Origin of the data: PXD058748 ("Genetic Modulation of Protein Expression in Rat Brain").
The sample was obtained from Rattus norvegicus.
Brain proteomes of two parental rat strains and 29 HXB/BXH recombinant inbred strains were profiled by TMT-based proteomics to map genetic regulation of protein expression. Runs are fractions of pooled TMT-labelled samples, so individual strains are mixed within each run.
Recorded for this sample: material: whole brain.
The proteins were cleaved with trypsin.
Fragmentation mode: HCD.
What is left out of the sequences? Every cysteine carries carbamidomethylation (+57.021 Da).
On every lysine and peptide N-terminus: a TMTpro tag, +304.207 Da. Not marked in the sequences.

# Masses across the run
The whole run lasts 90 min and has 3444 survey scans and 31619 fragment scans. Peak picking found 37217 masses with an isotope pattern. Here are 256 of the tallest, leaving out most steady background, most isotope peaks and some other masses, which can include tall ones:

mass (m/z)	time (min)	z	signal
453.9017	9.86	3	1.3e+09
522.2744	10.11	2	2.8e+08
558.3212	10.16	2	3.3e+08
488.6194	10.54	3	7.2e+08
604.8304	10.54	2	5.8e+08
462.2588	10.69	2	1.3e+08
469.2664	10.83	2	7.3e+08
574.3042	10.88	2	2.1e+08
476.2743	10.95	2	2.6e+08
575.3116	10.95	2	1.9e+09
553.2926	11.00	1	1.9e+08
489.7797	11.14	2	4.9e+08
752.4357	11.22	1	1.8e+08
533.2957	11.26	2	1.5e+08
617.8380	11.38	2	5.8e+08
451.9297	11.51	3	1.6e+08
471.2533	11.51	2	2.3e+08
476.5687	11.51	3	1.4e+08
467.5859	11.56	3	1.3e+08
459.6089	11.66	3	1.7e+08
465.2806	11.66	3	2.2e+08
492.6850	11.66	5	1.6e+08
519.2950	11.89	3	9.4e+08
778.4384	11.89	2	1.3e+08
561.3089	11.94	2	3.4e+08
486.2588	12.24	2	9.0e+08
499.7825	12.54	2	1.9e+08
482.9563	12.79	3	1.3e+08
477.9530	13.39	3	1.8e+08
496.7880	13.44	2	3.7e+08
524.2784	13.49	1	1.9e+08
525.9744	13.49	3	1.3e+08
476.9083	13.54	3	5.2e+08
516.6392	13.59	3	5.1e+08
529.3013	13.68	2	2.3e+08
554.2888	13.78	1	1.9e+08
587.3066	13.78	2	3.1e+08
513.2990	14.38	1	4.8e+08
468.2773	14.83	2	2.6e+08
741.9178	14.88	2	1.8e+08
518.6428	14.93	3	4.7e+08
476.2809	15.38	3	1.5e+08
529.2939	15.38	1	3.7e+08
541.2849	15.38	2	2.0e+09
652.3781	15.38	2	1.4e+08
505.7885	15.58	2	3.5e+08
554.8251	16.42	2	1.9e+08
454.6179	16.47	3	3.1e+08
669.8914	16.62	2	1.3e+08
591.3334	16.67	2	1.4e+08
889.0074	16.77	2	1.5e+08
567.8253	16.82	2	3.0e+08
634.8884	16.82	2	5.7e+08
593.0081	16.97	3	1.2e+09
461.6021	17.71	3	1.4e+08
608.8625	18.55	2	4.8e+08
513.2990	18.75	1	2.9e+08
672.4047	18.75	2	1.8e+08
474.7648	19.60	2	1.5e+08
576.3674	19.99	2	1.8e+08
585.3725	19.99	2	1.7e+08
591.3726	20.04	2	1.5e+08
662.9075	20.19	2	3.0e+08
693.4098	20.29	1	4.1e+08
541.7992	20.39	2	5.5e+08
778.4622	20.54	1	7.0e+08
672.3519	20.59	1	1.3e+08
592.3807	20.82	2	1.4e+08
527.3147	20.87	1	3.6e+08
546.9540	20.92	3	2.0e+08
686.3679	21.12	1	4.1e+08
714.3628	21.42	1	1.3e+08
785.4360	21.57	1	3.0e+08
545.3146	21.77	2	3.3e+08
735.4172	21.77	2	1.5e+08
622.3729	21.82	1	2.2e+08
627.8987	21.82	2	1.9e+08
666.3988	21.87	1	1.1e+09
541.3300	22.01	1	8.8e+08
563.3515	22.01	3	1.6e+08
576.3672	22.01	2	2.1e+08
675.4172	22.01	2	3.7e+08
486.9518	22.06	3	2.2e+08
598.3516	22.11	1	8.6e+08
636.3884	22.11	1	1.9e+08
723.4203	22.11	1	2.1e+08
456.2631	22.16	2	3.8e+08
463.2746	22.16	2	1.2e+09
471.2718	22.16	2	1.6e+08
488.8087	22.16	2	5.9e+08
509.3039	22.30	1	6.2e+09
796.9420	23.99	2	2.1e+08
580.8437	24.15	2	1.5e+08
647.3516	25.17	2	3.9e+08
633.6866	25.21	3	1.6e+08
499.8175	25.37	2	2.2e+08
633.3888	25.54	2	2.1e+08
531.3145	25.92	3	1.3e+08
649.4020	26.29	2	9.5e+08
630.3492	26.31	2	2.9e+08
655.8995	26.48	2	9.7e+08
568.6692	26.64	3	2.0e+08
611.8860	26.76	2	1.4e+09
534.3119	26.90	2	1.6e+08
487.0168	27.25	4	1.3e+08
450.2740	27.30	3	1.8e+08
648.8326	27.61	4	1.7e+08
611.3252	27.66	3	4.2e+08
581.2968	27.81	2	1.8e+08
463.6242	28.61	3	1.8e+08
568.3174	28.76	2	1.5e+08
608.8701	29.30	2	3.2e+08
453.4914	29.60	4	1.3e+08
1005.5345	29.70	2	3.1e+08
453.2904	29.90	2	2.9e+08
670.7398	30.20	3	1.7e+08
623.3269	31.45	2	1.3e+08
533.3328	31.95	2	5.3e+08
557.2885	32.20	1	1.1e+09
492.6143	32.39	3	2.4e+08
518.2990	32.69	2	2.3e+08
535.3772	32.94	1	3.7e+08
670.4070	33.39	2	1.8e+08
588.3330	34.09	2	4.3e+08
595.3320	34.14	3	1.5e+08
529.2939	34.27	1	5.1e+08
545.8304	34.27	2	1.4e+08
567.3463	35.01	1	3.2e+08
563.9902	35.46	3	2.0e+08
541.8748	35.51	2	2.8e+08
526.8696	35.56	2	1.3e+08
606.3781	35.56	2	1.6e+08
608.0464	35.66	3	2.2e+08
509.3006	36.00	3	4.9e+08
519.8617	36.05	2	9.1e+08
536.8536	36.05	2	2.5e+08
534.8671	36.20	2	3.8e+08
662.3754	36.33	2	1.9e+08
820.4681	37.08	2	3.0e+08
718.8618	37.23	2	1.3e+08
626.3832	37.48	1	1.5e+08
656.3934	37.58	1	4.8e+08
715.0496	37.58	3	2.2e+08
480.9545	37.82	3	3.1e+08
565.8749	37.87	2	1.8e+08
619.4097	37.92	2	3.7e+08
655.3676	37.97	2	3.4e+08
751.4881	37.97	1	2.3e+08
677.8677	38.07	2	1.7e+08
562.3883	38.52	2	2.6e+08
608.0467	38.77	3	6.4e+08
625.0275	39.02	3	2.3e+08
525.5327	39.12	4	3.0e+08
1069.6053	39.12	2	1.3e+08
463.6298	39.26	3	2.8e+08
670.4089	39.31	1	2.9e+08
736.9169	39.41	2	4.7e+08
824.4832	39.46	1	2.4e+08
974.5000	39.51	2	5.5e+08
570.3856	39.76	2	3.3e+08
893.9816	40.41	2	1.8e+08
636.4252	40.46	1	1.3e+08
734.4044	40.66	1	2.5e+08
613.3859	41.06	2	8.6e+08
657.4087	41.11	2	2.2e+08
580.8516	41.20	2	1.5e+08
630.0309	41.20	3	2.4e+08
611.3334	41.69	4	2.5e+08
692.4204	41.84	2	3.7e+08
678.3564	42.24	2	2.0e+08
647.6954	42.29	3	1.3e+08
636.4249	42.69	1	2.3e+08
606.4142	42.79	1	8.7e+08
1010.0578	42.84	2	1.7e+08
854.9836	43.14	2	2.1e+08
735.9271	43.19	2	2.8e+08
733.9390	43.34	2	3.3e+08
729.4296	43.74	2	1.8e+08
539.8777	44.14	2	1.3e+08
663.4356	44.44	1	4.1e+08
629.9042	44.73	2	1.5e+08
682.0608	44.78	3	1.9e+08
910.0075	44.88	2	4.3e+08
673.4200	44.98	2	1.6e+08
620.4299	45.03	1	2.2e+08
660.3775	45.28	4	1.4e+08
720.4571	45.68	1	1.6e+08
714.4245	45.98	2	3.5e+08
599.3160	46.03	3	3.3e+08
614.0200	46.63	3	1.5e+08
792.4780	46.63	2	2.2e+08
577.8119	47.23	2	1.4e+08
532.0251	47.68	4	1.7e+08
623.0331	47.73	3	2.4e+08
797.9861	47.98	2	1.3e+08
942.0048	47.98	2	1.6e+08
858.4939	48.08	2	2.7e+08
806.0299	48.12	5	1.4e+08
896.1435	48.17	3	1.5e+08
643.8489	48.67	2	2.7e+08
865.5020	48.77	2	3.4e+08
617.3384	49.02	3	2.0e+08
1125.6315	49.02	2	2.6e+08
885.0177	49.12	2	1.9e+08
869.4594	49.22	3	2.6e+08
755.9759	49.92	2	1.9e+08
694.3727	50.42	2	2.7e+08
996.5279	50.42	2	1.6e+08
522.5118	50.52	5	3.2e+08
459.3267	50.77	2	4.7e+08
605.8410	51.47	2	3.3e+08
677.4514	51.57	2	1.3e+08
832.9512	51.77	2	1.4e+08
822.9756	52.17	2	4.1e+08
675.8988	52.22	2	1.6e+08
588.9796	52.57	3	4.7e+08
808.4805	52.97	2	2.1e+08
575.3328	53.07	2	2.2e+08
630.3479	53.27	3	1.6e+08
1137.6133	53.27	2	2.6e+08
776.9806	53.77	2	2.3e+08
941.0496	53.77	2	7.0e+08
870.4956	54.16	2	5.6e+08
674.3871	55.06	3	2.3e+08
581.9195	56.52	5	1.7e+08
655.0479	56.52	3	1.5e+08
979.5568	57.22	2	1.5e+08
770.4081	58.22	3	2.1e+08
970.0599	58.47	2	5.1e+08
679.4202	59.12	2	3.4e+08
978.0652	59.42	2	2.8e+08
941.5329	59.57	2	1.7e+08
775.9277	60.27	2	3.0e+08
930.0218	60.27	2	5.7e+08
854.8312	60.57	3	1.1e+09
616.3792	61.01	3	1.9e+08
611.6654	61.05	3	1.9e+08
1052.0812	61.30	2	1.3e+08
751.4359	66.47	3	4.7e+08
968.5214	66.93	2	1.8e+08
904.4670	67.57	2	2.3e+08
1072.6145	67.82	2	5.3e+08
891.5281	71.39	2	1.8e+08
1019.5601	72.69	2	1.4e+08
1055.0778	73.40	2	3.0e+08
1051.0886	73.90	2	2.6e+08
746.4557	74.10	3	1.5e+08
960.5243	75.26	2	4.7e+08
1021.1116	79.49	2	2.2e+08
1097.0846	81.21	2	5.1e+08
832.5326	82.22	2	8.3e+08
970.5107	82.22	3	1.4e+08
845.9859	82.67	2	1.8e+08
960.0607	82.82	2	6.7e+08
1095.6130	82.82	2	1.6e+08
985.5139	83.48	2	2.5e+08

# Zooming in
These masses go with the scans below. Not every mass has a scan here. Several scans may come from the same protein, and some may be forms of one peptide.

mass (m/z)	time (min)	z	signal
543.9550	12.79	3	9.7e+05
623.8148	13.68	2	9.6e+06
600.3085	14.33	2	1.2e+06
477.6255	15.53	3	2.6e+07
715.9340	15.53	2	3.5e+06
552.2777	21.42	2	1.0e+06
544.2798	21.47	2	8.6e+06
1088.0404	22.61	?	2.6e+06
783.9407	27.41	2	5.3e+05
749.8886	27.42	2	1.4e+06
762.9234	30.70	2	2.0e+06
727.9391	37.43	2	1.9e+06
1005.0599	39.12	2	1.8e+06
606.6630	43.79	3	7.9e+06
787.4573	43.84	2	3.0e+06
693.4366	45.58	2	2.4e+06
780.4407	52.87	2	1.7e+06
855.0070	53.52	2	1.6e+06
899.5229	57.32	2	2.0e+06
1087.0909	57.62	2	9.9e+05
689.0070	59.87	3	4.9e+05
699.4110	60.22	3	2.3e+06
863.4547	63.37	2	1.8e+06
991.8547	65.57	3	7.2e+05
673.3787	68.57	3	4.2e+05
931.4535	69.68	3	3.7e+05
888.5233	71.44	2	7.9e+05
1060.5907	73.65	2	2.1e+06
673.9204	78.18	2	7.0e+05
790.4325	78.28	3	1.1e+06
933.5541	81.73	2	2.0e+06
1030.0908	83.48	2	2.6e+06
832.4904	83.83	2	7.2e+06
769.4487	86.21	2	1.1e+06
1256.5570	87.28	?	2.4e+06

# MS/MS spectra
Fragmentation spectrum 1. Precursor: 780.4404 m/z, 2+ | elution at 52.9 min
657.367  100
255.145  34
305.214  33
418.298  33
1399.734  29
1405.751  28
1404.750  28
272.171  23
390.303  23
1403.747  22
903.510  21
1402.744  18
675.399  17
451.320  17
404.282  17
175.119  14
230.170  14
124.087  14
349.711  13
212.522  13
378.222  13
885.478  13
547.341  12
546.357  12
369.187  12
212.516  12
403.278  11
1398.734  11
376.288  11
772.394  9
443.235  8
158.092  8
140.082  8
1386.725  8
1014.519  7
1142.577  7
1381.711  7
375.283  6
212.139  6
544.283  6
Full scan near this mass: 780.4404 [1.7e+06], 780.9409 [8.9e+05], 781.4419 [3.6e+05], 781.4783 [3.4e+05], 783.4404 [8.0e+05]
Top hit: LQELDLTGNPR, probability 99%
Peak annotations: 158.092 = y1-NH3; 175.119 = y1; 255.145 = y2-NH3; 272.171 = y2; 305.214 = tag ion; 369.187 = y3-NH3; 390.303 = a1; 418.298 = b1; 443.235 = y4; 544.283 = y5; 546.357 = b2; 657.367 = y6; 675.399 = b3; 772.394 = y7; 885.478 = y8; 903.510 = b5; 1014.519 = y9; 1142.577 = y10

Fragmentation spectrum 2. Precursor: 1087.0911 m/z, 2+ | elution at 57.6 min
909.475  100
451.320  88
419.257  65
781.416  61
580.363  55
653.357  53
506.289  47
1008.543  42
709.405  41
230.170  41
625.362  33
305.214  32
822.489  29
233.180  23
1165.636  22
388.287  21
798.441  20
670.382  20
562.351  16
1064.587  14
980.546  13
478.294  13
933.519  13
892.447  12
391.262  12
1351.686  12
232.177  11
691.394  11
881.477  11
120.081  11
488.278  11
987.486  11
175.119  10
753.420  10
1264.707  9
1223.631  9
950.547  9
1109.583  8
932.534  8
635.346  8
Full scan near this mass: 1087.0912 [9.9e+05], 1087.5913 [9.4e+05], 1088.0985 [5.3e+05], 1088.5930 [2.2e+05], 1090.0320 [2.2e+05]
Top hit: NSFQQVTNQLEEK, probability 99%
Peak annotations: 120.081 = Imm-F; 305.214 = tag ion; 391.262 = a1; 419.257 = b1; 451.320 = y1; 478.294 = a2; 488.278 = b2-H2O; 506.289 = b2; 562.351 = y2-H2O; 580.363 = y2; 625.362 = a3; 635.346 = b3-H2O; 653.357 = b3; 691.394 = y3-H2O; 709.405 = y3; 753.420 = a4; 781.416 = b4; 822.489 = y4; 881.477 = a5; 892.447 = b5-NH3; 909.475 = b5; 932.534 = y5-H2O; 933.519 = y5-NH3; 950.547 = y5; 980.546 = a6; 1008.543 = b6; 1064.587 = y6; 1109.583 = b7; 1165.636 = y7; 1223.631 = b8; 1264.707 = y8; 1351.686 = b9

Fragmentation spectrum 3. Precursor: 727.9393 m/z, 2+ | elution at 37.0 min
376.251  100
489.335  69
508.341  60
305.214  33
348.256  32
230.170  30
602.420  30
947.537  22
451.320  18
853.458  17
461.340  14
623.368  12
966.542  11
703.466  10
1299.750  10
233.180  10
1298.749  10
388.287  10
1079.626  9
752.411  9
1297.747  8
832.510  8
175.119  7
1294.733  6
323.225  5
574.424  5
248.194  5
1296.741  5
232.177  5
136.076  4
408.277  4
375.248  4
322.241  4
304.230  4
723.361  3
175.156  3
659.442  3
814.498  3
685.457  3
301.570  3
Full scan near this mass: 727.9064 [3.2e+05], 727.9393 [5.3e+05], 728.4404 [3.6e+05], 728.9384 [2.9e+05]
Top hit: AIITEDGK, probability 99%
Peak annotations: 305.214 = tag ion; 348.256 = a1; 376.251 = b1; 451.320 = y1; 461.340 = a2; 489.335 = b2; 508.341 = y2; 574.424 = a3; 602.420 = b3; 623.368 = y3; 685.457 = b4-H2O; 703.466 = b4; 752.411 = y4; 814.498 = b5-H2O; 832.510 = b5; 853.458 = y5; 947.537 = b6; 966.542 = y6; 1079.626 = y7

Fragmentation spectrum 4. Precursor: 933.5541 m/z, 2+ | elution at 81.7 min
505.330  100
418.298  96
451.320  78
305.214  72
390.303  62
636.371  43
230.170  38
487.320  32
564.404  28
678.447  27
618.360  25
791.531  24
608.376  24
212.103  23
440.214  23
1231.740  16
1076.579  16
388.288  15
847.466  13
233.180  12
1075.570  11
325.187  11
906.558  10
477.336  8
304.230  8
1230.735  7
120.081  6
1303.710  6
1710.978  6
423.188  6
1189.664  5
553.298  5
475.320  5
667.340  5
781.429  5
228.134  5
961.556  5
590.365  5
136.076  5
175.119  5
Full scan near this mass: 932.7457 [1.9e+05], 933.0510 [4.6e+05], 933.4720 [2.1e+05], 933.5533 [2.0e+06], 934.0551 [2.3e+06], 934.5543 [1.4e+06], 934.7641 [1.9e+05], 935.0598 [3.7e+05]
Top hit: ISMPNIDLNLK, probability 99%
Peak annotations: 212.103 = internal-PN; 228.134 = internal-NI; 305.214 = tag ion; 325.187 = internal-PNI; 390.303 = a1; 418.298 = b1; 440.214 = internal-PNID; 451.320 = y1; 477.336 = a2; 487.320 = b2-H2O; 505.330 = b2; 553.298 = internal-PNIDL; 564.404 = y2; 608.376 = a3; 618.360 = b3-H2O; 636.371 = b3; 667.340 = internal-PNIDLN; 678.447 = y3; 791.531 = y4; 847.466 = b5; 906.558 = y5; 1075.570 = b7; 1230.735 = y8

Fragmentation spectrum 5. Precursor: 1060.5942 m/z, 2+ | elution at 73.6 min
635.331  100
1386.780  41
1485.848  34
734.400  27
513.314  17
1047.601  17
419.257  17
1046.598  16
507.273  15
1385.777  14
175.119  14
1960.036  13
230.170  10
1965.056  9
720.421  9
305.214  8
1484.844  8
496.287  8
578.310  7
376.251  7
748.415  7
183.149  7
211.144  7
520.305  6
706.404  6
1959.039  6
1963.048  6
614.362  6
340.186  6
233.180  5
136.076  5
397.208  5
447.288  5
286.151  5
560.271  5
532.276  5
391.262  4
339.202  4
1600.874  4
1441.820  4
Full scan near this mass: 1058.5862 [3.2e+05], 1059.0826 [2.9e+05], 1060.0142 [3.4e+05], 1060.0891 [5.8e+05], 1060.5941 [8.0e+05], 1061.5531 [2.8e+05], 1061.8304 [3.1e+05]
Top hit: NTDVPLEGYLVTPIQR as its M+1 isotope, probability 90%
Peak annotations: 136.076 = Imm-Y; 175.119 = y1; 183.149 = internal-PL-CO; 211.144 = internal-PL; 286.151 = y2-NH3; 305.214 = tag ion; 339.202 = internal-PIQ; 340.186 = internal-PLE; 391.262 = a1; 397.208 = internal-PLEG; 419.257 = b1; 496.287 = y4-NH3; 513.314 = y4; 520.305 = b2; 560.271 = internal-PLEGY; 614.362 = y5; 635.331 = b3; 706.404 = a4; 734.400 = b4; 1046.598 = y9; 1047.601 = y9 iso1; 1385.777 = y12; 1386.780 = y12 iso1; 1484.844 = y13; 1485.848 = y13 iso1

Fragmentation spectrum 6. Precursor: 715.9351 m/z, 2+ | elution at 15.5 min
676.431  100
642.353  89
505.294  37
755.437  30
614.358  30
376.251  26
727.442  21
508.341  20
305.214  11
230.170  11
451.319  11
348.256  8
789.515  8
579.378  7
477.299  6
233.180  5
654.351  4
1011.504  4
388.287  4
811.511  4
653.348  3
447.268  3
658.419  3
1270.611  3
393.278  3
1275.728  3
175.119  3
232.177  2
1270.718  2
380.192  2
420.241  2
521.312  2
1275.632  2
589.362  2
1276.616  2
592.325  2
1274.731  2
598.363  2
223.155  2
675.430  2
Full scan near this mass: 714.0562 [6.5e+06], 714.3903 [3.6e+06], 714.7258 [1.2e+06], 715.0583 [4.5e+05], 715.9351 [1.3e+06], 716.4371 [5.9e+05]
Top hit: AEHIPAGK, probability 99%
Peak annotations: 305.214 = tag ion; 348.256 = a1; 376.251 = b1; 380.192 = internal-EHI; 451.319 = y1; 477.299 = a2; 505.294 = b2; 508.341 = y2; 579.378 = y3; 614.358 = a3; 642.353 = b3; 658.419 = y4-H2O; 676.431 = y4; 727.442 = a4; 755.437 = b4; 789.515 = y5

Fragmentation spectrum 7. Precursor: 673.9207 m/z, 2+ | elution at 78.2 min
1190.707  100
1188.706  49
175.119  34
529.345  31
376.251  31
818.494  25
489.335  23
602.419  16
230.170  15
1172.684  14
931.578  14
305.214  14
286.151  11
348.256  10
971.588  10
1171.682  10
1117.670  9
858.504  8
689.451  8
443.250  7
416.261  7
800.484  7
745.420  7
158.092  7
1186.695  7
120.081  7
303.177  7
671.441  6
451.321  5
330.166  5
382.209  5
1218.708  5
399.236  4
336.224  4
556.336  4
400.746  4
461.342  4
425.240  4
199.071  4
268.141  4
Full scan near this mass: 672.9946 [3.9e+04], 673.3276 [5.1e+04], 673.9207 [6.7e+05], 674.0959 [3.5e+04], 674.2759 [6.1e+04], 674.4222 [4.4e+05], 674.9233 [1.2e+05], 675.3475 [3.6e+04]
Top hit: AILSELLQR, probability 99%
Peak annotations: 158.092 = y1-NH3; 175.119 = y1; 286.151 = y2-NH3; 303.177 = y2; 305.214 = tag ion; 330.166 = internal-LSE; 348.256 = a1; 376.251 = b1; 399.236 = y3-NH3; 416.261 = y3; 443.250 = internal-ILSE; 461.342 = a2; 489.335 = b2; 529.345 = y4; 602.419 = b3; 671.441 = b4-H2O; 689.451 = b4; 745.420 = y6; 800.484 = b5-H2O; 818.494 = b5; 858.504 = y7; 931.578 = b6; 971.588 = y8

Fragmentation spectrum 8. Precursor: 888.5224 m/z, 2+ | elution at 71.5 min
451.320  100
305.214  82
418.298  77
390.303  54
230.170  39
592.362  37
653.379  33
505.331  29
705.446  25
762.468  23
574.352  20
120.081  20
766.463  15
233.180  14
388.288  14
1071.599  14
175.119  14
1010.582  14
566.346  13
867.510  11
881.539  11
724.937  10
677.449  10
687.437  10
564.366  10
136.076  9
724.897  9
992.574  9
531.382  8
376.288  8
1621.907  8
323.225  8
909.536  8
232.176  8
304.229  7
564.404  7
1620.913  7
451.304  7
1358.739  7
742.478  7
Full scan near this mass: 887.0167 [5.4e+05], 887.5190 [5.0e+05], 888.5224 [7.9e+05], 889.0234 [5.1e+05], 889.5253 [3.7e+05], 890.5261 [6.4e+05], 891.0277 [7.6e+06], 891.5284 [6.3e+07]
Top hit: ISSIGFTLSDK, probability 99%
Peak annotations: 120.081 = Imm-F; 305.214 = tag ion; 390.303 = a1; 418.298 = b1; 451.320 = y1; 505.331 = b2; 564.366 = a3; 566.346 = y2; 574.352 = b3-H2O; 592.362 = b3; 653.379 = y3; 677.449 = a4; 687.437 = b4-H2O; 705.446 = b4; 762.468 = b5; 766.463 = y4; 867.510 = y5; 881.539 = a6; 909.536 = b6; 992.574 = b7-H2O; 1010.582 = b7; 1071.599 = y7; 1358.739 = y10

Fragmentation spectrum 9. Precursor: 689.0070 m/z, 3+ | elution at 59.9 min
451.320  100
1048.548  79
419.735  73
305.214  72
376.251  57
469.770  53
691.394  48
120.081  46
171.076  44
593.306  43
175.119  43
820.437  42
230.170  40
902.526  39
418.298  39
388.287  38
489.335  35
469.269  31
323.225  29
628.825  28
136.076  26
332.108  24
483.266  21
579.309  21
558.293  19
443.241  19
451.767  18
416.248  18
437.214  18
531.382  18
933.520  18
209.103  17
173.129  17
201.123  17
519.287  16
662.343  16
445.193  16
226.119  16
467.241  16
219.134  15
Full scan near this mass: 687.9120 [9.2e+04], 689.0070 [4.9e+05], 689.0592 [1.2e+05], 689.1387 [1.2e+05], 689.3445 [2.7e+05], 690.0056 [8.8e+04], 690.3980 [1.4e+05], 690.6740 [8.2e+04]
Top hit: AISDELDHALNDM[+15.9949]TSI, probability 99%
Peak annotations: 201.123 = y2-H2O; 219.134 = y2; 305.214 = tag ion; 332.108 = internal-SDE; 376.251 = b1; 437.214 = internal-LDHA; 445.193 = internal-ISDE; 489.335 = b2; 593.306 = b8^2; 628.825 = b9^2; 691.394 = b4; 820.437 = b5; 933.520 = b6; 1048.548 = b7

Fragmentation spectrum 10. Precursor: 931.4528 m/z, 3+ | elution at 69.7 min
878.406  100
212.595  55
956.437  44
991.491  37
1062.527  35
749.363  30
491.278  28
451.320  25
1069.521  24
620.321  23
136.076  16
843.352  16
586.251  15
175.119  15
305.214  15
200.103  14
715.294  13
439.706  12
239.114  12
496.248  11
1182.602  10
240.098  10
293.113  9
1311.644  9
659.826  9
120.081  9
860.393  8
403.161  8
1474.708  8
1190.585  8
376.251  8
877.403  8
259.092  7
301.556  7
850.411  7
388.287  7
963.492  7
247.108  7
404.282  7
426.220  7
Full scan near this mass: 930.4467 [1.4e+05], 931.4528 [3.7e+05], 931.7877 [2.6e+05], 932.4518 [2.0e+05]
Top hit: ADEEELAQQYELIIQECGHGR, probability 99%
Peak annotations: 136.076 = Imm-Y; 175.119 = y1; 200.103 = internal-AQ; 259.092 = internal-EE; 293.113 = internal-YE; 305.214 = tag ion; 376.251 = b1; 426.220 = y4; 491.278 = b2; 586.251 = y5; 620.321 = b3; 715.294 = y6; 749.363 = b4; 843.352 = y7; 850.411 = a5; 860.393 = b5-H2O; 878.406 = b5; 956.437 = y8; 963.492 = a6; 991.491 = b6; 1062.527 = b7; 1069.521 = y9; 1182.602 = y10; 1190.585 = b8; 1311.644 = y11; 1474.708 = y12

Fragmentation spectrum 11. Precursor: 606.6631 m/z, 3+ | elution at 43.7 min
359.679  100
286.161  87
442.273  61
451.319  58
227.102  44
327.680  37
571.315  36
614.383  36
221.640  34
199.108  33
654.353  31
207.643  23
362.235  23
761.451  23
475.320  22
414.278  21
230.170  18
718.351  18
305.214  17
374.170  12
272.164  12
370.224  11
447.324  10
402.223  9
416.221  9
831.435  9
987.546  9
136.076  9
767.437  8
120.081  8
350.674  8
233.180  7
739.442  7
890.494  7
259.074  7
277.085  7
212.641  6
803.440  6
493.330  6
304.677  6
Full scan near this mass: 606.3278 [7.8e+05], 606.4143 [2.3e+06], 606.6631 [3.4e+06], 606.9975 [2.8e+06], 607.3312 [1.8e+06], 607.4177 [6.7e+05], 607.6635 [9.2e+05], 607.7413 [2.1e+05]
Top hit: HEM[+15.9949]LPEFYK, probability 99%
Peak annotations: 120.081 = Imm-F; 136.076 = Imm-Y; 199.108 = internal-PE-CO; 221.640 = b1^2; 227.102 = internal-PE; 259.074 = internal-EM[+15.9949]-H2O; 277.085 = internal-EM[+15.9949]; 286.161 = b2^2; 305.214 = tag ion; 350.674 = b3-H2O^2; 359.679 = b3^2; 374.170 = internal-PEF; 414.278 = a1; 416.221 = b4^2; 442.273 = b1; 451.319 = y1; 571.315 = b2; 614.383 = y2; 654.353 = b3-CH4SO; 718.351 = b3; 761.451 = y3; 767.437 = b4-CH4SO; 803.440 = a4; 831.435 = b4; 890.494 = y4; 987.546 = y5

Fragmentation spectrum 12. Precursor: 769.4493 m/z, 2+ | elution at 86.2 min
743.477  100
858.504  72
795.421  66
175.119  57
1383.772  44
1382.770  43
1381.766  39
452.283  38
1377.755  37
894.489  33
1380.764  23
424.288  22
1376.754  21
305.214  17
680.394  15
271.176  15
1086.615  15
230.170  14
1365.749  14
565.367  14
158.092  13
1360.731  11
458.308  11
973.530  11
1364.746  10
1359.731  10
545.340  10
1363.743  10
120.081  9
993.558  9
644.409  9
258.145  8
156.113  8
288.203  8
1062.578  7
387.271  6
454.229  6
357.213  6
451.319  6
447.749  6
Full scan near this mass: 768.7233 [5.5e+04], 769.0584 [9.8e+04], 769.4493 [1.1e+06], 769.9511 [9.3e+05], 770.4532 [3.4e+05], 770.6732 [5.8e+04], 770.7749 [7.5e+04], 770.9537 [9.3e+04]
Top hit: FIDDVVSAVLR, probability 99%
Peak annotations: 120.081 = Imm-F; 158.092 = y1-NH3; 175.119 = y1; 258.145 = internal-VSA; 271.176 = y2-NH3; 288.203 = y2; 305.214 = tag ion; 357.213 = internal-VVSA; 387.271 = y3; 424.288 = a1; 452.283 = b1; 458.308 = y4; 545.340 = y5; 565.367 = b2; 644.409 = y6; 680.394 = b3; 743.477 = y7; 795.421 = b4; 858.504 = y8; 894.489 = b5; 973.530 = y9; 993.558 = b6; 1062.578 = b7-H2O; 1086.615 = y10

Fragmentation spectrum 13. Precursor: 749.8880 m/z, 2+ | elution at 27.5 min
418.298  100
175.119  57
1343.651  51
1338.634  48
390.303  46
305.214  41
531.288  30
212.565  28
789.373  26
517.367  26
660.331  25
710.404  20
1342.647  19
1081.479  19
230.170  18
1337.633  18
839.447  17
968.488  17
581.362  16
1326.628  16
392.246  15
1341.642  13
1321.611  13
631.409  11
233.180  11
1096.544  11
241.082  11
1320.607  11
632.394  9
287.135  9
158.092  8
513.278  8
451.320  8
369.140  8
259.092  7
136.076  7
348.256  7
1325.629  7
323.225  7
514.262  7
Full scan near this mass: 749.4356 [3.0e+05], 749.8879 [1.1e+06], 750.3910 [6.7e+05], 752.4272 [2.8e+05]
Top hit: IYEEDQLER, probability 98%
Peak annotations: 136.076 = Imm-Y; 158.092 = y1-NH3; 175.119 = y1; 241.082 = internal-EE-H2O; 259.092 = internal-EE; 287.135 = y2-NH3; 305.214 = tag ion; 390.303 = a1; 418.298 = b1; 581.362 = b2; 660.331 = y5; 710.404 = b3; 789.373 = y6; 839.447 = b4; 1081.479 = y8

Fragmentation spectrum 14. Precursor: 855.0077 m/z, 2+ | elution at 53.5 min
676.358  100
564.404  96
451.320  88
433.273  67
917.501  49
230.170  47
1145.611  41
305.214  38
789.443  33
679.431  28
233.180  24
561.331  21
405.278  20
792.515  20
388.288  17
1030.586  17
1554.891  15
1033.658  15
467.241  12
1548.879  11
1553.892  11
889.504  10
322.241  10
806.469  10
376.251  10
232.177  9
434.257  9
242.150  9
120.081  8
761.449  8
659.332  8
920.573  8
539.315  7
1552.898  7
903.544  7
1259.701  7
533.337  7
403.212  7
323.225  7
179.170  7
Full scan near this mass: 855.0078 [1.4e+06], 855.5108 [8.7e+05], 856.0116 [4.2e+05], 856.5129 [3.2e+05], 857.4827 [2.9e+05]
Top hit: QQDLQLDLK, probability 99%
Peak annotations: 242.150 = internal-LQ; 305.214 = tag ion; 405.278 = a1; 433.273 = b1; 451.320 = y1; 533.337 = a2; 561.331 = b2; 564.404 = y2; 659.332 = b3-NH3; 676.358 = b3; 679.431 = y3; 761.449 = a4; 789.443 = b4; 792.515 = y4; 889.504 = a5; 903.544 = y5-NH3; 917.501 = b5; 920.573 = y5; 1030.586 = b6; 1033.658 = y6; 1145.611 = b7

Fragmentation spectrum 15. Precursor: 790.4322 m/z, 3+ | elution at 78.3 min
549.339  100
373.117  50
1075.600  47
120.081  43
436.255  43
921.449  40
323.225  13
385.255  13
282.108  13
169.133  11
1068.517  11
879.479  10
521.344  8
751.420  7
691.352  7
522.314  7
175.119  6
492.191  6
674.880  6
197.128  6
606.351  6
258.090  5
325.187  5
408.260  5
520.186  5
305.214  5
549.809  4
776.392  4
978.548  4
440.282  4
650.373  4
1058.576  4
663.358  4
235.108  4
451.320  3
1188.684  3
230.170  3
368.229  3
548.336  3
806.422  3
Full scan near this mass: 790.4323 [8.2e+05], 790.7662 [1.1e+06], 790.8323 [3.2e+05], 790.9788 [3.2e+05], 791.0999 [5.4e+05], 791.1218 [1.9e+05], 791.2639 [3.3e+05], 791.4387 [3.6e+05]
Top hit: MIPCDFLIPVQTQHPIR, probability 99%
Peak annotations: 120.081 = Imm-F; 169.133 = internal-PV-CO; 175.119 = y1; 197.128 = internal-PV; 258.090 = internal-PC; 305.214 = tag ion; 325.187 = internal-PVQ; 368.229 = y3-NH3; 373.117 = internal-PCD; 385.255 = y3; 408.260 = a1; 436.255 = b1; 520.186 = internal-PCDF; 521.344 = a2; 522.314 = y4; 549.339 = b2; 650.373 = y5; 691.352 = internal-PVQTQH; 751.420 = y6; 806.422 = b4; 879.479 = y7; 921.449 = b5; 978.548 = y8; 1058.576 = y9-NH3; 1068.517 = b6; 1075.600 = y9; 1188.684 = y10

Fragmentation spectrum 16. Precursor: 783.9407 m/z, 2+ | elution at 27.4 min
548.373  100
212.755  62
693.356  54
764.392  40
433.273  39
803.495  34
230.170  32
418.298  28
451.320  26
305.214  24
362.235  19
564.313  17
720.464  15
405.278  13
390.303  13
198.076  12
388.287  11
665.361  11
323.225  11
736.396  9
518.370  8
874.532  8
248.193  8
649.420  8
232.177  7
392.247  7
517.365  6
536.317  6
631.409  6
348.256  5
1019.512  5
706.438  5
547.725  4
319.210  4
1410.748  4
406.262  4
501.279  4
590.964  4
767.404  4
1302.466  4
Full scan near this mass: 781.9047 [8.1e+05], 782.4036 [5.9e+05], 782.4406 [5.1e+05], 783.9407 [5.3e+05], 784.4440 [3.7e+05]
Top hit: GAMEAPGTPK, probability 99%
Peak annotations: 305.214 = tag ion; 362.235 = b1; 405.278 = a2; 433.273 = b2; 451.320 = y1; 536.317 = a3; 548.373 = y2; 564.313 = b3; 631.409 = y3-H2O; 649.420 = y3; 665.361 = a4; 693.356 = b4; 706.438 = y4; 736.396 = a5; 764.392 = b5; 803.495 = y5; 874.532 = y6; 1019.512 = b8

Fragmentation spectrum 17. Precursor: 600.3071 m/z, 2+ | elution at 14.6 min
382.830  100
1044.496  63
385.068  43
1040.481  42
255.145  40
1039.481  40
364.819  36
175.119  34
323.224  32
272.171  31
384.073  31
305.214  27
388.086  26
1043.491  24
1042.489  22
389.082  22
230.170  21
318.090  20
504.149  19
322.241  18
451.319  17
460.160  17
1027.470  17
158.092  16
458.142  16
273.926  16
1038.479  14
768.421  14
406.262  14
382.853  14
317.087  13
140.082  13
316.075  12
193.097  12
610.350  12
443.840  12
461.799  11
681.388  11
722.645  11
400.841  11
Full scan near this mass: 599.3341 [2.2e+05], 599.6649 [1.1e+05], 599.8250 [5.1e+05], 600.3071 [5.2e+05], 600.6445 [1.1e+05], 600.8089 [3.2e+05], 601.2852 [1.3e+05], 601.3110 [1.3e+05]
Top hit: TFGASCPR, probability 90%
Peak annotations: 158.092 = y1-NH3; 175.119 = y1; 255.145 = y2-NH3; 272.171 = y2; 305.214 = tag ion; 406.262 = b1; 610.350 = b3; 681.388 = b4; 768.421 = b5

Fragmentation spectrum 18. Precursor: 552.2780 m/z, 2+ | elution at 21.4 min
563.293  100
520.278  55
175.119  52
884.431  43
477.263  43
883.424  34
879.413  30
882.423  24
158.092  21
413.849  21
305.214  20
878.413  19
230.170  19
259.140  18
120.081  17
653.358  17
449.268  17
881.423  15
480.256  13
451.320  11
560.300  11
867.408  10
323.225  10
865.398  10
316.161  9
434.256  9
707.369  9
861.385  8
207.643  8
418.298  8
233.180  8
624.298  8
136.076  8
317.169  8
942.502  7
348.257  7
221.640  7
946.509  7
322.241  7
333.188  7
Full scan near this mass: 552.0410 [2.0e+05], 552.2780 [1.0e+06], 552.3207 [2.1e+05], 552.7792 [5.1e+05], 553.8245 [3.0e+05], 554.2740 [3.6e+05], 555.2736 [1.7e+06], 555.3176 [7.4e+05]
Top hit: GDM[+15.9949]FGTR, probability 98%
Peak annotations: 120.081 = Imm-F; 158.092 = y1-NH3; 175.119 = y1; 259.140 = y2-NH3; 305.214 = tag ion; 316.161 = y3-NH3; 333.188 = y3; 449.268 = a2; 477.263 = b2; 480.256 = y4; 520.278 = precursor-CH4SO^2; 560.300 = b3-CH4SO; 563.293 = y5-CH4SO; 624.298 = b3; 707.369 = b4-CH4SO

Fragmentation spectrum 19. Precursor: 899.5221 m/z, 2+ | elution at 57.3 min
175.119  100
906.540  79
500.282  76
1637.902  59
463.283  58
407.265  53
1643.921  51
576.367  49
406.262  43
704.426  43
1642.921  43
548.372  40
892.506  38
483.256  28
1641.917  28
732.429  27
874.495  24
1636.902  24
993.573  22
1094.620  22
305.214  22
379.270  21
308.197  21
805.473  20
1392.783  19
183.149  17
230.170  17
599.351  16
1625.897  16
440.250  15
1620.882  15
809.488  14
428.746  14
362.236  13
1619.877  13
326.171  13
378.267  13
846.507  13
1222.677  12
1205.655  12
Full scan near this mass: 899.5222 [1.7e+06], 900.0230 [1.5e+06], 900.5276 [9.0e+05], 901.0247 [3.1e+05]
Top hit: TGIQTSPPIVPLDR, probability 99%
Peak annotations: 175.119 = y1; 305.214 = tag ion; 308.197 = internal-PPI; 326.171 = internal-PLD; 378.267 = a1; 406.262 = b1; 407.265 = internal-PPIV; 463.283 = b2; 483.256 = y4-NH3; 500.282 = y4; 548.372 = a3; 576.367 = b3; 599.351 = y5; 704.426 = b4; 805.473 = b5; 809.488 = y7; 874.495 = b6-H2O; 892.506 = b6; 906.540 = y8; 993.573 = y9; 1094.620 = y10; 1205.655 = y11-NH3; 1222.677 = y11; 1392.783 = y13

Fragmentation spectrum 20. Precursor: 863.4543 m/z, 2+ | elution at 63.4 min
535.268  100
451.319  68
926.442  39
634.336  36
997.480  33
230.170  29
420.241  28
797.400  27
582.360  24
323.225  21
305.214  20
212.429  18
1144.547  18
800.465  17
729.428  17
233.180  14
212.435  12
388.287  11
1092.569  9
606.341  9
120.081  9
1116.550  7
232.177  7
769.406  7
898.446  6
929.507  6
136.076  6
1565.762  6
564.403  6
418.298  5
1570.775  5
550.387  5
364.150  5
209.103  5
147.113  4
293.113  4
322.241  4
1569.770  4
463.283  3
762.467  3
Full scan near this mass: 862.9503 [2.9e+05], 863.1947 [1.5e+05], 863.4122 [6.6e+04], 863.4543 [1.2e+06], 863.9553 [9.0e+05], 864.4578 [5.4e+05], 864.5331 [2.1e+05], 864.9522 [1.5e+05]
Top hit: DDVYEAFMK, probability 99%
Peak annotations: 120.081 = Imm-F; 136.076 = Imm-Y; 293.113 = internal-YE; 305.214 = tag ion; 364.150 = internal-YEA; 420.241 = b1; 451.319 = y1; 535.268 = b2; 582.360 = y2; 606.341 = a3; 634.336 = b3; 729.428 = y3; 769.406 = a4; 797.400 = b4; 800.465 = y4; 898.446 = a5; 926.442 = b5; 929.507 = y5; 997.480 = b6; 1092.569 = y6; 1116.550 = a7; 1144.547 = b7

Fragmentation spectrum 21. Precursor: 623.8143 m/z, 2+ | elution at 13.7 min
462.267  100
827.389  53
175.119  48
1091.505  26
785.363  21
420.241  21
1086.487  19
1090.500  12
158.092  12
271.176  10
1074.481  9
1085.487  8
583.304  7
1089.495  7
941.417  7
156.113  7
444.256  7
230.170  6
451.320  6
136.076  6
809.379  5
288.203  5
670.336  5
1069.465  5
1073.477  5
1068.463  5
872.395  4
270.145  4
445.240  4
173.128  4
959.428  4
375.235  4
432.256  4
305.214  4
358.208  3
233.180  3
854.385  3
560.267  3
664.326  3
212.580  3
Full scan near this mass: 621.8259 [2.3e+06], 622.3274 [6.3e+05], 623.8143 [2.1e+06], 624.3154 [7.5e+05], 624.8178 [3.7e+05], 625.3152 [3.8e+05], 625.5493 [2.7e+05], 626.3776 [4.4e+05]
Top hit: DYSDSSLR, probability 99%
Peak annotations: 136.076 = Imm-Y; 158.092 = y1-NH3; 175.119 = y1; 271.176 = y2-NH3; 288.203 = y2; 305.214 = tag ion; 358.208 = y3-NH3; 375.235 = y3; 420.241 = b1; 444.256 = y4-H2O; 445.240 = y4-NH3; 462.267 = y4; 560.267 = y5-NH3; 583.304 = b2; 664.326 = y6; 670.336 = b3; 785.363 = b4; 809.379 = y7-H2O; 827.389 = y7; 854.385 = b5-H2O; 872.395 = b5; 941.417 = b6-H2O; 959.428 = b6

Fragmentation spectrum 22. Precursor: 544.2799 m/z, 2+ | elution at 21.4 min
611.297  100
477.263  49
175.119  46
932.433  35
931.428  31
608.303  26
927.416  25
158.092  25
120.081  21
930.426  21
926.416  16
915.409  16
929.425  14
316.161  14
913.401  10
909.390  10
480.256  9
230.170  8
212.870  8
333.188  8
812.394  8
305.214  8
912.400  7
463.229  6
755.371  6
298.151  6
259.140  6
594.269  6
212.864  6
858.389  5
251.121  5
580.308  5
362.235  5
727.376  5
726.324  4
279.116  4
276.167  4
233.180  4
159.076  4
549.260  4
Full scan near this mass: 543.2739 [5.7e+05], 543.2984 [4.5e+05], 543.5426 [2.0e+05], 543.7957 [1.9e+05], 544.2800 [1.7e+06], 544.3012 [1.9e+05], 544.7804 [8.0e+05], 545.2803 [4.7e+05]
Against scan 18, the neutral mass is about 16.00 Da lighter. Recurring here: that scan's b2, y1, y3 and y4. Moved by the same mass: scan 18's b3 to 608.303.
Top hit: GDMFGTR, probability 99%
Peak annotations: 120.081 = Imm-F; 158.092 = y1-NH3; 159.076 = internal-GT; 175.119 = y1; 251.121 = internal-MF-CO; 259.140 = y2-NH3; 276.167 = y2; 279.116 = internal-MF; 305.214 = tag ion; 316.161 = y3-NH3; 333.188 = y3; 362.235 = b1; 463.229 = y4-NH3; 477.263 = b2; 480.256 = y4; 580.308 = a3; 594.269 = y5-NH3; 608.303 = b3; 611.297 = y5; 726.324 = y6; 727.376 = a4; 755.371 = b4; 812.394 = b5

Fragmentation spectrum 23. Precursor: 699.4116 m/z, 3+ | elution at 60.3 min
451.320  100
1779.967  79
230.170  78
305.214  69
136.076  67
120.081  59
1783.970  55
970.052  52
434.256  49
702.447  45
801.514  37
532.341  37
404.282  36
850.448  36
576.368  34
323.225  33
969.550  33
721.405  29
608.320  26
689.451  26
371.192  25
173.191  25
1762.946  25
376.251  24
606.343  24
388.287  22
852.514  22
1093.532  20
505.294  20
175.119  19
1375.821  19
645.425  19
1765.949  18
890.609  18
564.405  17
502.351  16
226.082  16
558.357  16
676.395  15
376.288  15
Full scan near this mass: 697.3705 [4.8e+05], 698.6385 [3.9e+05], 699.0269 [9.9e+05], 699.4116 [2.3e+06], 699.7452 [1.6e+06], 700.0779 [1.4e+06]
Top hit: ESSIENEIAVLRK, probability 98%
Peak annotations: 305.214 = tag ion; 434.256 = b1; 451.320 = y1; 502.351 = y6^2; 558.357 = y7-NH3^2; 608.320 = b3; 721.405 = b4; 850.448 = b5; 890.609 = y5; 1093.532 = b7; 1375.821 = y9

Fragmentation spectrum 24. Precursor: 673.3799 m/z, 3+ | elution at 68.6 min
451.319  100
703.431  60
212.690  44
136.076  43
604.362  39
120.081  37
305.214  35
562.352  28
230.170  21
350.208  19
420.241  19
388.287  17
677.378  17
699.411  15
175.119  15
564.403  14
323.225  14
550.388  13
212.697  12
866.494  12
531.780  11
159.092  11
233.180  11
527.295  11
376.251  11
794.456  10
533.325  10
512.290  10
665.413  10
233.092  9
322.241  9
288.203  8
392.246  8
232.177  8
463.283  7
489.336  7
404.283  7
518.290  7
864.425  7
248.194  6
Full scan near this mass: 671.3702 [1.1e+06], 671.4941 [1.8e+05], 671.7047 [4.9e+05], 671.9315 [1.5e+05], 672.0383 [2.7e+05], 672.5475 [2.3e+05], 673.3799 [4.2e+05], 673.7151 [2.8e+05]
Top hit: DLAVYSASLEDVK, probability 99%
Peak annotations: 136.076 = Imm-Y; 305.214 = tag ion; 392.246 = a1; 420.241 = b1; 451.319 = y1; 533.325 = b2; 550.388 = y2; 604.362 = b3; 665.413 = y3; 703.431 = b4; 794.456 = y4; 866.494 = b5

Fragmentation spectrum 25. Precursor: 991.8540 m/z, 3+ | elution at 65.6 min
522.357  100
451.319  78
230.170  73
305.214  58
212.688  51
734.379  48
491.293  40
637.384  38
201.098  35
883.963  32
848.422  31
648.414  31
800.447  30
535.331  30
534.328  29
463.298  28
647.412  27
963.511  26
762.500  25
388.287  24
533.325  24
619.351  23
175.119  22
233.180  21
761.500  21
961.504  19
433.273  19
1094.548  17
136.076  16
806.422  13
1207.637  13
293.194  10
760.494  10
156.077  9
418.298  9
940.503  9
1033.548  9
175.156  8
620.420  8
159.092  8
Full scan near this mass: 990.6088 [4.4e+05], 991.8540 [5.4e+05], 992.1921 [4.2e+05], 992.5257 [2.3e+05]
Top hit: WQDNIKEEDIMYYDAK, probability 99%
Peak annotations: 136.076 = Imm-Y; 159.092 = Imm-W; 305.214 = tag ion; 451.319 = y1; 463.298 = a1; 491.293 = b1; 522.357 = y2; 619.351 = b2; 637.384 = y3; 734.379 = b3; 800.447 = y4; 806.422 = internal-KEED; 848.422 = b4; 883.963 = b9^2; 940.503 = b10^2; 961.504 = b5; 963.511 = y5; 1094.548 = y6; 1207.637 = y7

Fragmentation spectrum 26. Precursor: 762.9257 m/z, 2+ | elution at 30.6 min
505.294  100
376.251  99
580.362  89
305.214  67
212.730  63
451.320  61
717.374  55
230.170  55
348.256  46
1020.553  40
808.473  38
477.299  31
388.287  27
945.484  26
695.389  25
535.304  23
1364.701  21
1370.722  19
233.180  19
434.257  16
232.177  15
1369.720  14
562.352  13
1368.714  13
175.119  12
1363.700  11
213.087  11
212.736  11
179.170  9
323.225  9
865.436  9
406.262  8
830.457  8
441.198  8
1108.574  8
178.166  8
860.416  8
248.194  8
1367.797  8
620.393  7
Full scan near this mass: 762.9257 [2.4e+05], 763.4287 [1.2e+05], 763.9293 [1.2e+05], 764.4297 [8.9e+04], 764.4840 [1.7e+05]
Top hit: AEPDLDEK, probability 99%
Peak annotations: 213.087 = internal-PD; 305.214 = tag ion; 348.256 = a1; 376.251 = b1; 441.198 = internal-PDLD; 451.320 = y1; 477.299 = a2; 505.294 = b2; 562.352 = y2-H2O; 580.362 = y2; 695.389 = y3; 717.374 = b4; 808.473 = y4; 830.457 = b5; 945.484 = b6; 1020.553 = y6

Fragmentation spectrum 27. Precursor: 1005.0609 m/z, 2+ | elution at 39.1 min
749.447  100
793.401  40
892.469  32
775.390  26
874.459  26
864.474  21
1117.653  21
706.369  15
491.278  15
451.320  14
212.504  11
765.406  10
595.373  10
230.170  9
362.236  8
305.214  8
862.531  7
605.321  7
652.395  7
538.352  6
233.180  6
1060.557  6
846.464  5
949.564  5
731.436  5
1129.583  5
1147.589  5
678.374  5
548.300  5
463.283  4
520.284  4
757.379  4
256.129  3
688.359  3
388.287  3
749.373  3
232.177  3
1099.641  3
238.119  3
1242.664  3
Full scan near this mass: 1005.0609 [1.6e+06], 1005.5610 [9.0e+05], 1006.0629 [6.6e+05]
Top hit: GEGGTSVPASLPGGSK, probability 99%
Peak annotations: 238.119 = internal-PAS-H2O; 256.129 = internal-PAS; 305.214 = tag ion; 362.236 = b1; 451.320 = y1; 463.283 = a2; 491.278 = b2; 538.352 = y2; 548.300 = b3; 595.373 = y3; 605.321 = b4; 652.395 = y4; 678.374 = a5; 688.359 = b5-H2O; 706.369 = b5; 731.436 = y5-H2O; 749.447 = y5; 765.406 = a6; 775.390 = b6-H2O; 793.401 = b6; 862.531 = y6; 864.474 = a7; 874.459 = b7-H2O; 892.469 = b7; 949.564 = y7; 1060.557 = b9; 1099.641 = y9-H2O; 1117.653 = y9; 1129.583 = b10-H2O; 1147.589 = b10; 1242.664 = b11-H2O

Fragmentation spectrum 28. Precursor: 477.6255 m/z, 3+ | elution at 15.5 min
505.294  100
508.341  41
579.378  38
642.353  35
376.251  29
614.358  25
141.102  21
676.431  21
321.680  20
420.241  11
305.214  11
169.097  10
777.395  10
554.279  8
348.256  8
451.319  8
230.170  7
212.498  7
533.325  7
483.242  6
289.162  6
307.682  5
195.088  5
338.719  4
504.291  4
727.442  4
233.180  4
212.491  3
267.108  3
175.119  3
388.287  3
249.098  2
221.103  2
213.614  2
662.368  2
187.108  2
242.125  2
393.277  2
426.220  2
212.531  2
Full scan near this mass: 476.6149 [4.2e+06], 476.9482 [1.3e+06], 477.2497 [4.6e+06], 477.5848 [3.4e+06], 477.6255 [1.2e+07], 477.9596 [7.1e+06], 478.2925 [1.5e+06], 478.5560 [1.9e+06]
The same neutral mass as scan 6, at another charge and at about the same time. Recurring here: that scan's b1, b2, b3, y1, y2, y3 and y4.
Top hit: AEHIPAGK, probability 99%
Peak annotations: 141.102 = internal-PA-CO; 169.097 = internal-PA; 249.098 = internal-EH-H2O; 267.108 = internal-EH; 305.214 = tag ion; 321.680 = b3^2; 338.719 = y4^2; 348.256 = a1; 376.251 = b1; 451.319 = y1; 505.294 = b2; 508.341 = y2; 579.378 = y3; 614.358 = a3; 642.353 = b3; 676.431 = y4

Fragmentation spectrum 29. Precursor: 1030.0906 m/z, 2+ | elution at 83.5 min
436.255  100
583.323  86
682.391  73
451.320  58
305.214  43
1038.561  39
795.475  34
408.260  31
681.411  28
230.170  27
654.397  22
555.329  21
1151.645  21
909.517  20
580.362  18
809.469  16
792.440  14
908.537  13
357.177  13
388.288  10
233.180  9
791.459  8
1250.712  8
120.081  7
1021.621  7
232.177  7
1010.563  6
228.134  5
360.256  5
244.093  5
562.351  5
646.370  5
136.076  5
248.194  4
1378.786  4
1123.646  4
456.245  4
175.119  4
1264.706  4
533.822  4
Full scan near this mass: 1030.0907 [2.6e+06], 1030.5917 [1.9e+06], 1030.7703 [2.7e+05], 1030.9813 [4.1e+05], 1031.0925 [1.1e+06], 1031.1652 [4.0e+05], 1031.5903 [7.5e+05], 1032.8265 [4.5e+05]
Top hit: MFVLNELVQTEK, probability 99%
Peak annotations: 120.081 = Imm-F; 228.134 = internal-LN; 244.093 = internal-NE; 305.214 = tag ion; 357.177 = internal-LNE; 408.260 = a1; 436.255 = b1; 451.320 = y1; 456.245 = internal-VLNE; 555.329 = a2; 562.351 = y2-H2O; 580.362 = y2; 583.323 = b2; 654.397 = a3; 681.411 = y3; 682.391 = b3; 791.459 = y4-H2O; 792.440 = y4-NH3; 795.475 = b4; 809.469 = y4; 908.537 = y5; 909.517 = b5; 1010.563 = a6; 1021.621 = y6; 1038.561 = b6; 1123.646 = a7; 1151.645 = b7; 1250.712 = b8; 1264.706 = y8

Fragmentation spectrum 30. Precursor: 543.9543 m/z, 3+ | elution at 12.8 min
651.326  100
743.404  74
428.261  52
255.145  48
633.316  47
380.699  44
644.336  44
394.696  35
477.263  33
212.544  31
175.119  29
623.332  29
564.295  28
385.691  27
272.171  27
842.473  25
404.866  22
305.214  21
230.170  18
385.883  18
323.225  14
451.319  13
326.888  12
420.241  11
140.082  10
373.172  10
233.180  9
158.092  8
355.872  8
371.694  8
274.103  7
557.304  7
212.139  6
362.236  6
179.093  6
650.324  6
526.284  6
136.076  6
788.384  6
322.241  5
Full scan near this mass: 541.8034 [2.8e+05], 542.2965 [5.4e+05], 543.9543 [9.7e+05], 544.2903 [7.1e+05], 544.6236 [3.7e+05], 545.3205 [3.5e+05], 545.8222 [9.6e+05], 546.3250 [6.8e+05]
Top hit: GDSSHVVSEGVPR, probability 99%
Peak annotations: 158.092 = y1-NH3; 175.119 = y1; 255.145 = y2-NH3; 272.171 = y2; 274.103 = internal-SEG; 305.214 = tag ion; 362.236 = b1; 373.172 = internal-VSEG; 385.691 = b5-H2O^2; 394.696 = b5^2; 428.261 = y4; 477.263 = b2; 557.304 = y5; 564.295 = b3; 623.332 = a4; 633.316 = b4-H2O; 644.336 = y6; 651.326 = b4; 743.404 = y7; 788.384 = b5; 842.473 = y8

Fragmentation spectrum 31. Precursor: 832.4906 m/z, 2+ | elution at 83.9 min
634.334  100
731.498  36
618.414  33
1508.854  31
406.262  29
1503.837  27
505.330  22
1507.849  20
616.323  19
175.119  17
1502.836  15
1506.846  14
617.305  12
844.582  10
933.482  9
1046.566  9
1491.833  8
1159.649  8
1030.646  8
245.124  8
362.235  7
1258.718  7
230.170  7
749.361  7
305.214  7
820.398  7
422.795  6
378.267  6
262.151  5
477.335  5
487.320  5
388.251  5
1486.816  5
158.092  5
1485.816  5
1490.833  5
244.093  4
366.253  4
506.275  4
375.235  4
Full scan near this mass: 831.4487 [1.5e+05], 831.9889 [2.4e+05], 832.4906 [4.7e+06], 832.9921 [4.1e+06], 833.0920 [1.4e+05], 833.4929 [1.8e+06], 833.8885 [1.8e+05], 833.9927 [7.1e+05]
Top hit: TVLLLADQMISR, probability 99%
Peak annotations: 158.092 = y1-NH3; 175.119 = y1; 244.093 = internal-DQ; 245.124 = y2-NH3; 262.151 = y2; 305.214 = tag ion; 375.235 = y3; 378.267 = a1; 406.262 = b1; 477.335 = a2; 487.320 = b2-H2O; 505.330 = b2; 506.275 = y4; 616.323 = y5-H2O; 617.305 = y5-NH3; 618.414 = b3; 634.334 = y5; 731.498 = b4; 749.361 = y6; 820.398 = y7; 844.582 = b5; 933.482 = y8; 1030.646 = b7; 1046.566 = y9; 1159.649 = y10; 1258.718 = y11

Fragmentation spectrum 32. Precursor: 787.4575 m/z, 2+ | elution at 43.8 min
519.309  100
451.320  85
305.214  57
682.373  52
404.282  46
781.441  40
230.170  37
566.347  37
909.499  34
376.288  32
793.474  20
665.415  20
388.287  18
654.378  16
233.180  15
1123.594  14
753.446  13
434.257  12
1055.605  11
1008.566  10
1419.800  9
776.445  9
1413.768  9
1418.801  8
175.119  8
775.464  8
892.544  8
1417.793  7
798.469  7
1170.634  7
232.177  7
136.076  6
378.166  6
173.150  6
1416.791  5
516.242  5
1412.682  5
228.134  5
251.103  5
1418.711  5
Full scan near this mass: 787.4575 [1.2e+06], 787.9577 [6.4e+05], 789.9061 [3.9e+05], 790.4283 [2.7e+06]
Top hit: VDYVQVDK, probability 99%
Peak annotations: 136.076 = Imm-Y; 228.134 = internal-VQ; 305.214 = tag ion; 376.288 = a1; 378.166 = internal-DYV; 404.282 = b1; 451.320 = y1; 519.309 = b2; 566.347 = y2; 654.378 = a3; 665.415 = y3; 682.373 = b3; 753.446 = a4; 775.464 = y4-H2O; 776.445 = y4-NH3; 781.441 = b4; 793.474 = y4; 892.544 = y5; 909.499 = b5; 1008.566 = b6; 1055.605 = y6; 1123.594 = b7; 1170.634 = y7

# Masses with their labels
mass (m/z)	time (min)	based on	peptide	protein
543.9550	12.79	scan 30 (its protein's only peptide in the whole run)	GDSSHVVSEGVPR	Bloc1s4 (rests on one peptide)
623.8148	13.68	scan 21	DYSDSSLR	Tnks1bp1
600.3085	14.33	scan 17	TFGASCPR	Tnks1bp1
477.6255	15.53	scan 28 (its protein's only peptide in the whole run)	AEHIPAGK	Pdlim5 (rests on one peptide)
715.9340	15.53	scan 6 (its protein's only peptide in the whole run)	AEHIPAGK	Pdlim5 (rests on one peptide)
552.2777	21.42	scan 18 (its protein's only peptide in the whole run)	GDM[+15.9949]FGTR	Mpp1 (rests on one peptide)
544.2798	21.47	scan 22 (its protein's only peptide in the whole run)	GDMFGTR	Mpp1 (rests on one peptide)
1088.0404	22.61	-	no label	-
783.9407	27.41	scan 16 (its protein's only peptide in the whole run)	GAMEAPGTPK	Prrt3 (rests on one peptide)
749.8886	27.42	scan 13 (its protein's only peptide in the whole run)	IYEEDQLER	Mns1 (rests on one peptide)
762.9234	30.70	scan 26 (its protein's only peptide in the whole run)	AEPDLDEK	Hgsnat (rests on one peptide)
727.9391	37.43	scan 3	AIITEDGK	Phlpp1
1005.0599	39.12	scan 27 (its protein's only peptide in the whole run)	GEGGTSVPASLPGGSK	Zfp385a (rests on one peptide)
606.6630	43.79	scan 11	HEM[+15.9949]LPEFYK	Cand1
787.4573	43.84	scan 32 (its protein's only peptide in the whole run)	VDYVQVDK	Gab2 (rests on one peptide)
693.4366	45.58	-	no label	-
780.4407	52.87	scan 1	LQELDLTGNPR	Phlpp1
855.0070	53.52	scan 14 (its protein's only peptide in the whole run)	QQDLQLDLK	Wdr81 (rests on one peptide)
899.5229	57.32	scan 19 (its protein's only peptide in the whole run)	TGIQTSPPIVPLDR	Pex16 (rests on one peptide)
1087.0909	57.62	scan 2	NSFQQVTNQLEEK	Golga4
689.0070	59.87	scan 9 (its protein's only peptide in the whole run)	AISDELDHALNDM[+15.9949]TSI	RCG62531, isoform CRA_d (A6J6J9) (rests on one peptide)
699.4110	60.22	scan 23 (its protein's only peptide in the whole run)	ESSIENEIAVLRK	Camk1d (rests on one peptide)
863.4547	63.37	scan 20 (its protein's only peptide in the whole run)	DDVYEAFMK	Wbp11 (rests on one peptide)
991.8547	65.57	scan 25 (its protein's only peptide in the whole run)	WQDNIKEEDIMYYDAK	Cacna2d2 (rests on one peptide)
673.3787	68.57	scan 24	DLAVYSASLEDVK	Tsc2
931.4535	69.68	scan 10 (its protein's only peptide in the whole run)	ADEEELAQQYELIIQECGHGR	Sv2c (rests on one peptide)
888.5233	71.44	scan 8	ISSIGFTLSDK	Ndufaf1
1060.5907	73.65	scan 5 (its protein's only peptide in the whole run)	NTDVPLEGYLVTPIQR as its M+1 isotope	Prex2 (rests on one peptide)
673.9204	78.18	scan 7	AILSELLQR	Kalrn
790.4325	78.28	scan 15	MIPCDFLIPVQTQHPIR	Gpi
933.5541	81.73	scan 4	ISMPNIDLNLK	Ahnak
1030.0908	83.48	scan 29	MFVLNELVQTEK	Kalrn
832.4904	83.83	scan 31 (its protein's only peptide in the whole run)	TVLLLADQMISR	Csnk1d (rests on one peptide)
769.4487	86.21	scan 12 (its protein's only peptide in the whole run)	FIDDVVSAVLR	Pcyox1l (rests on one peptide)
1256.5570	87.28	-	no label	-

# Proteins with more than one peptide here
- Scans 1 and 3: 2 peptides of PH domain leucine-rich repeat protein phosphatase 1 (Phlpp1, Q9WTR8). These scans cover residues 1093-1103 and 1287-1294 of its 1696 residues.
- Scans 7 and 29: 2 peptides of Kalirin (Kalrn, P97924). These scans cover residues 1076-1084 and 1903-1914 of its 2959 residues.
- Scans 17 and 21: 2 peptides of Tankyrase 1 binding protein 1 (Tnks1bp1, D3ZF26). These scans cover residues 196-203 and 948-955 of its 1705 residues.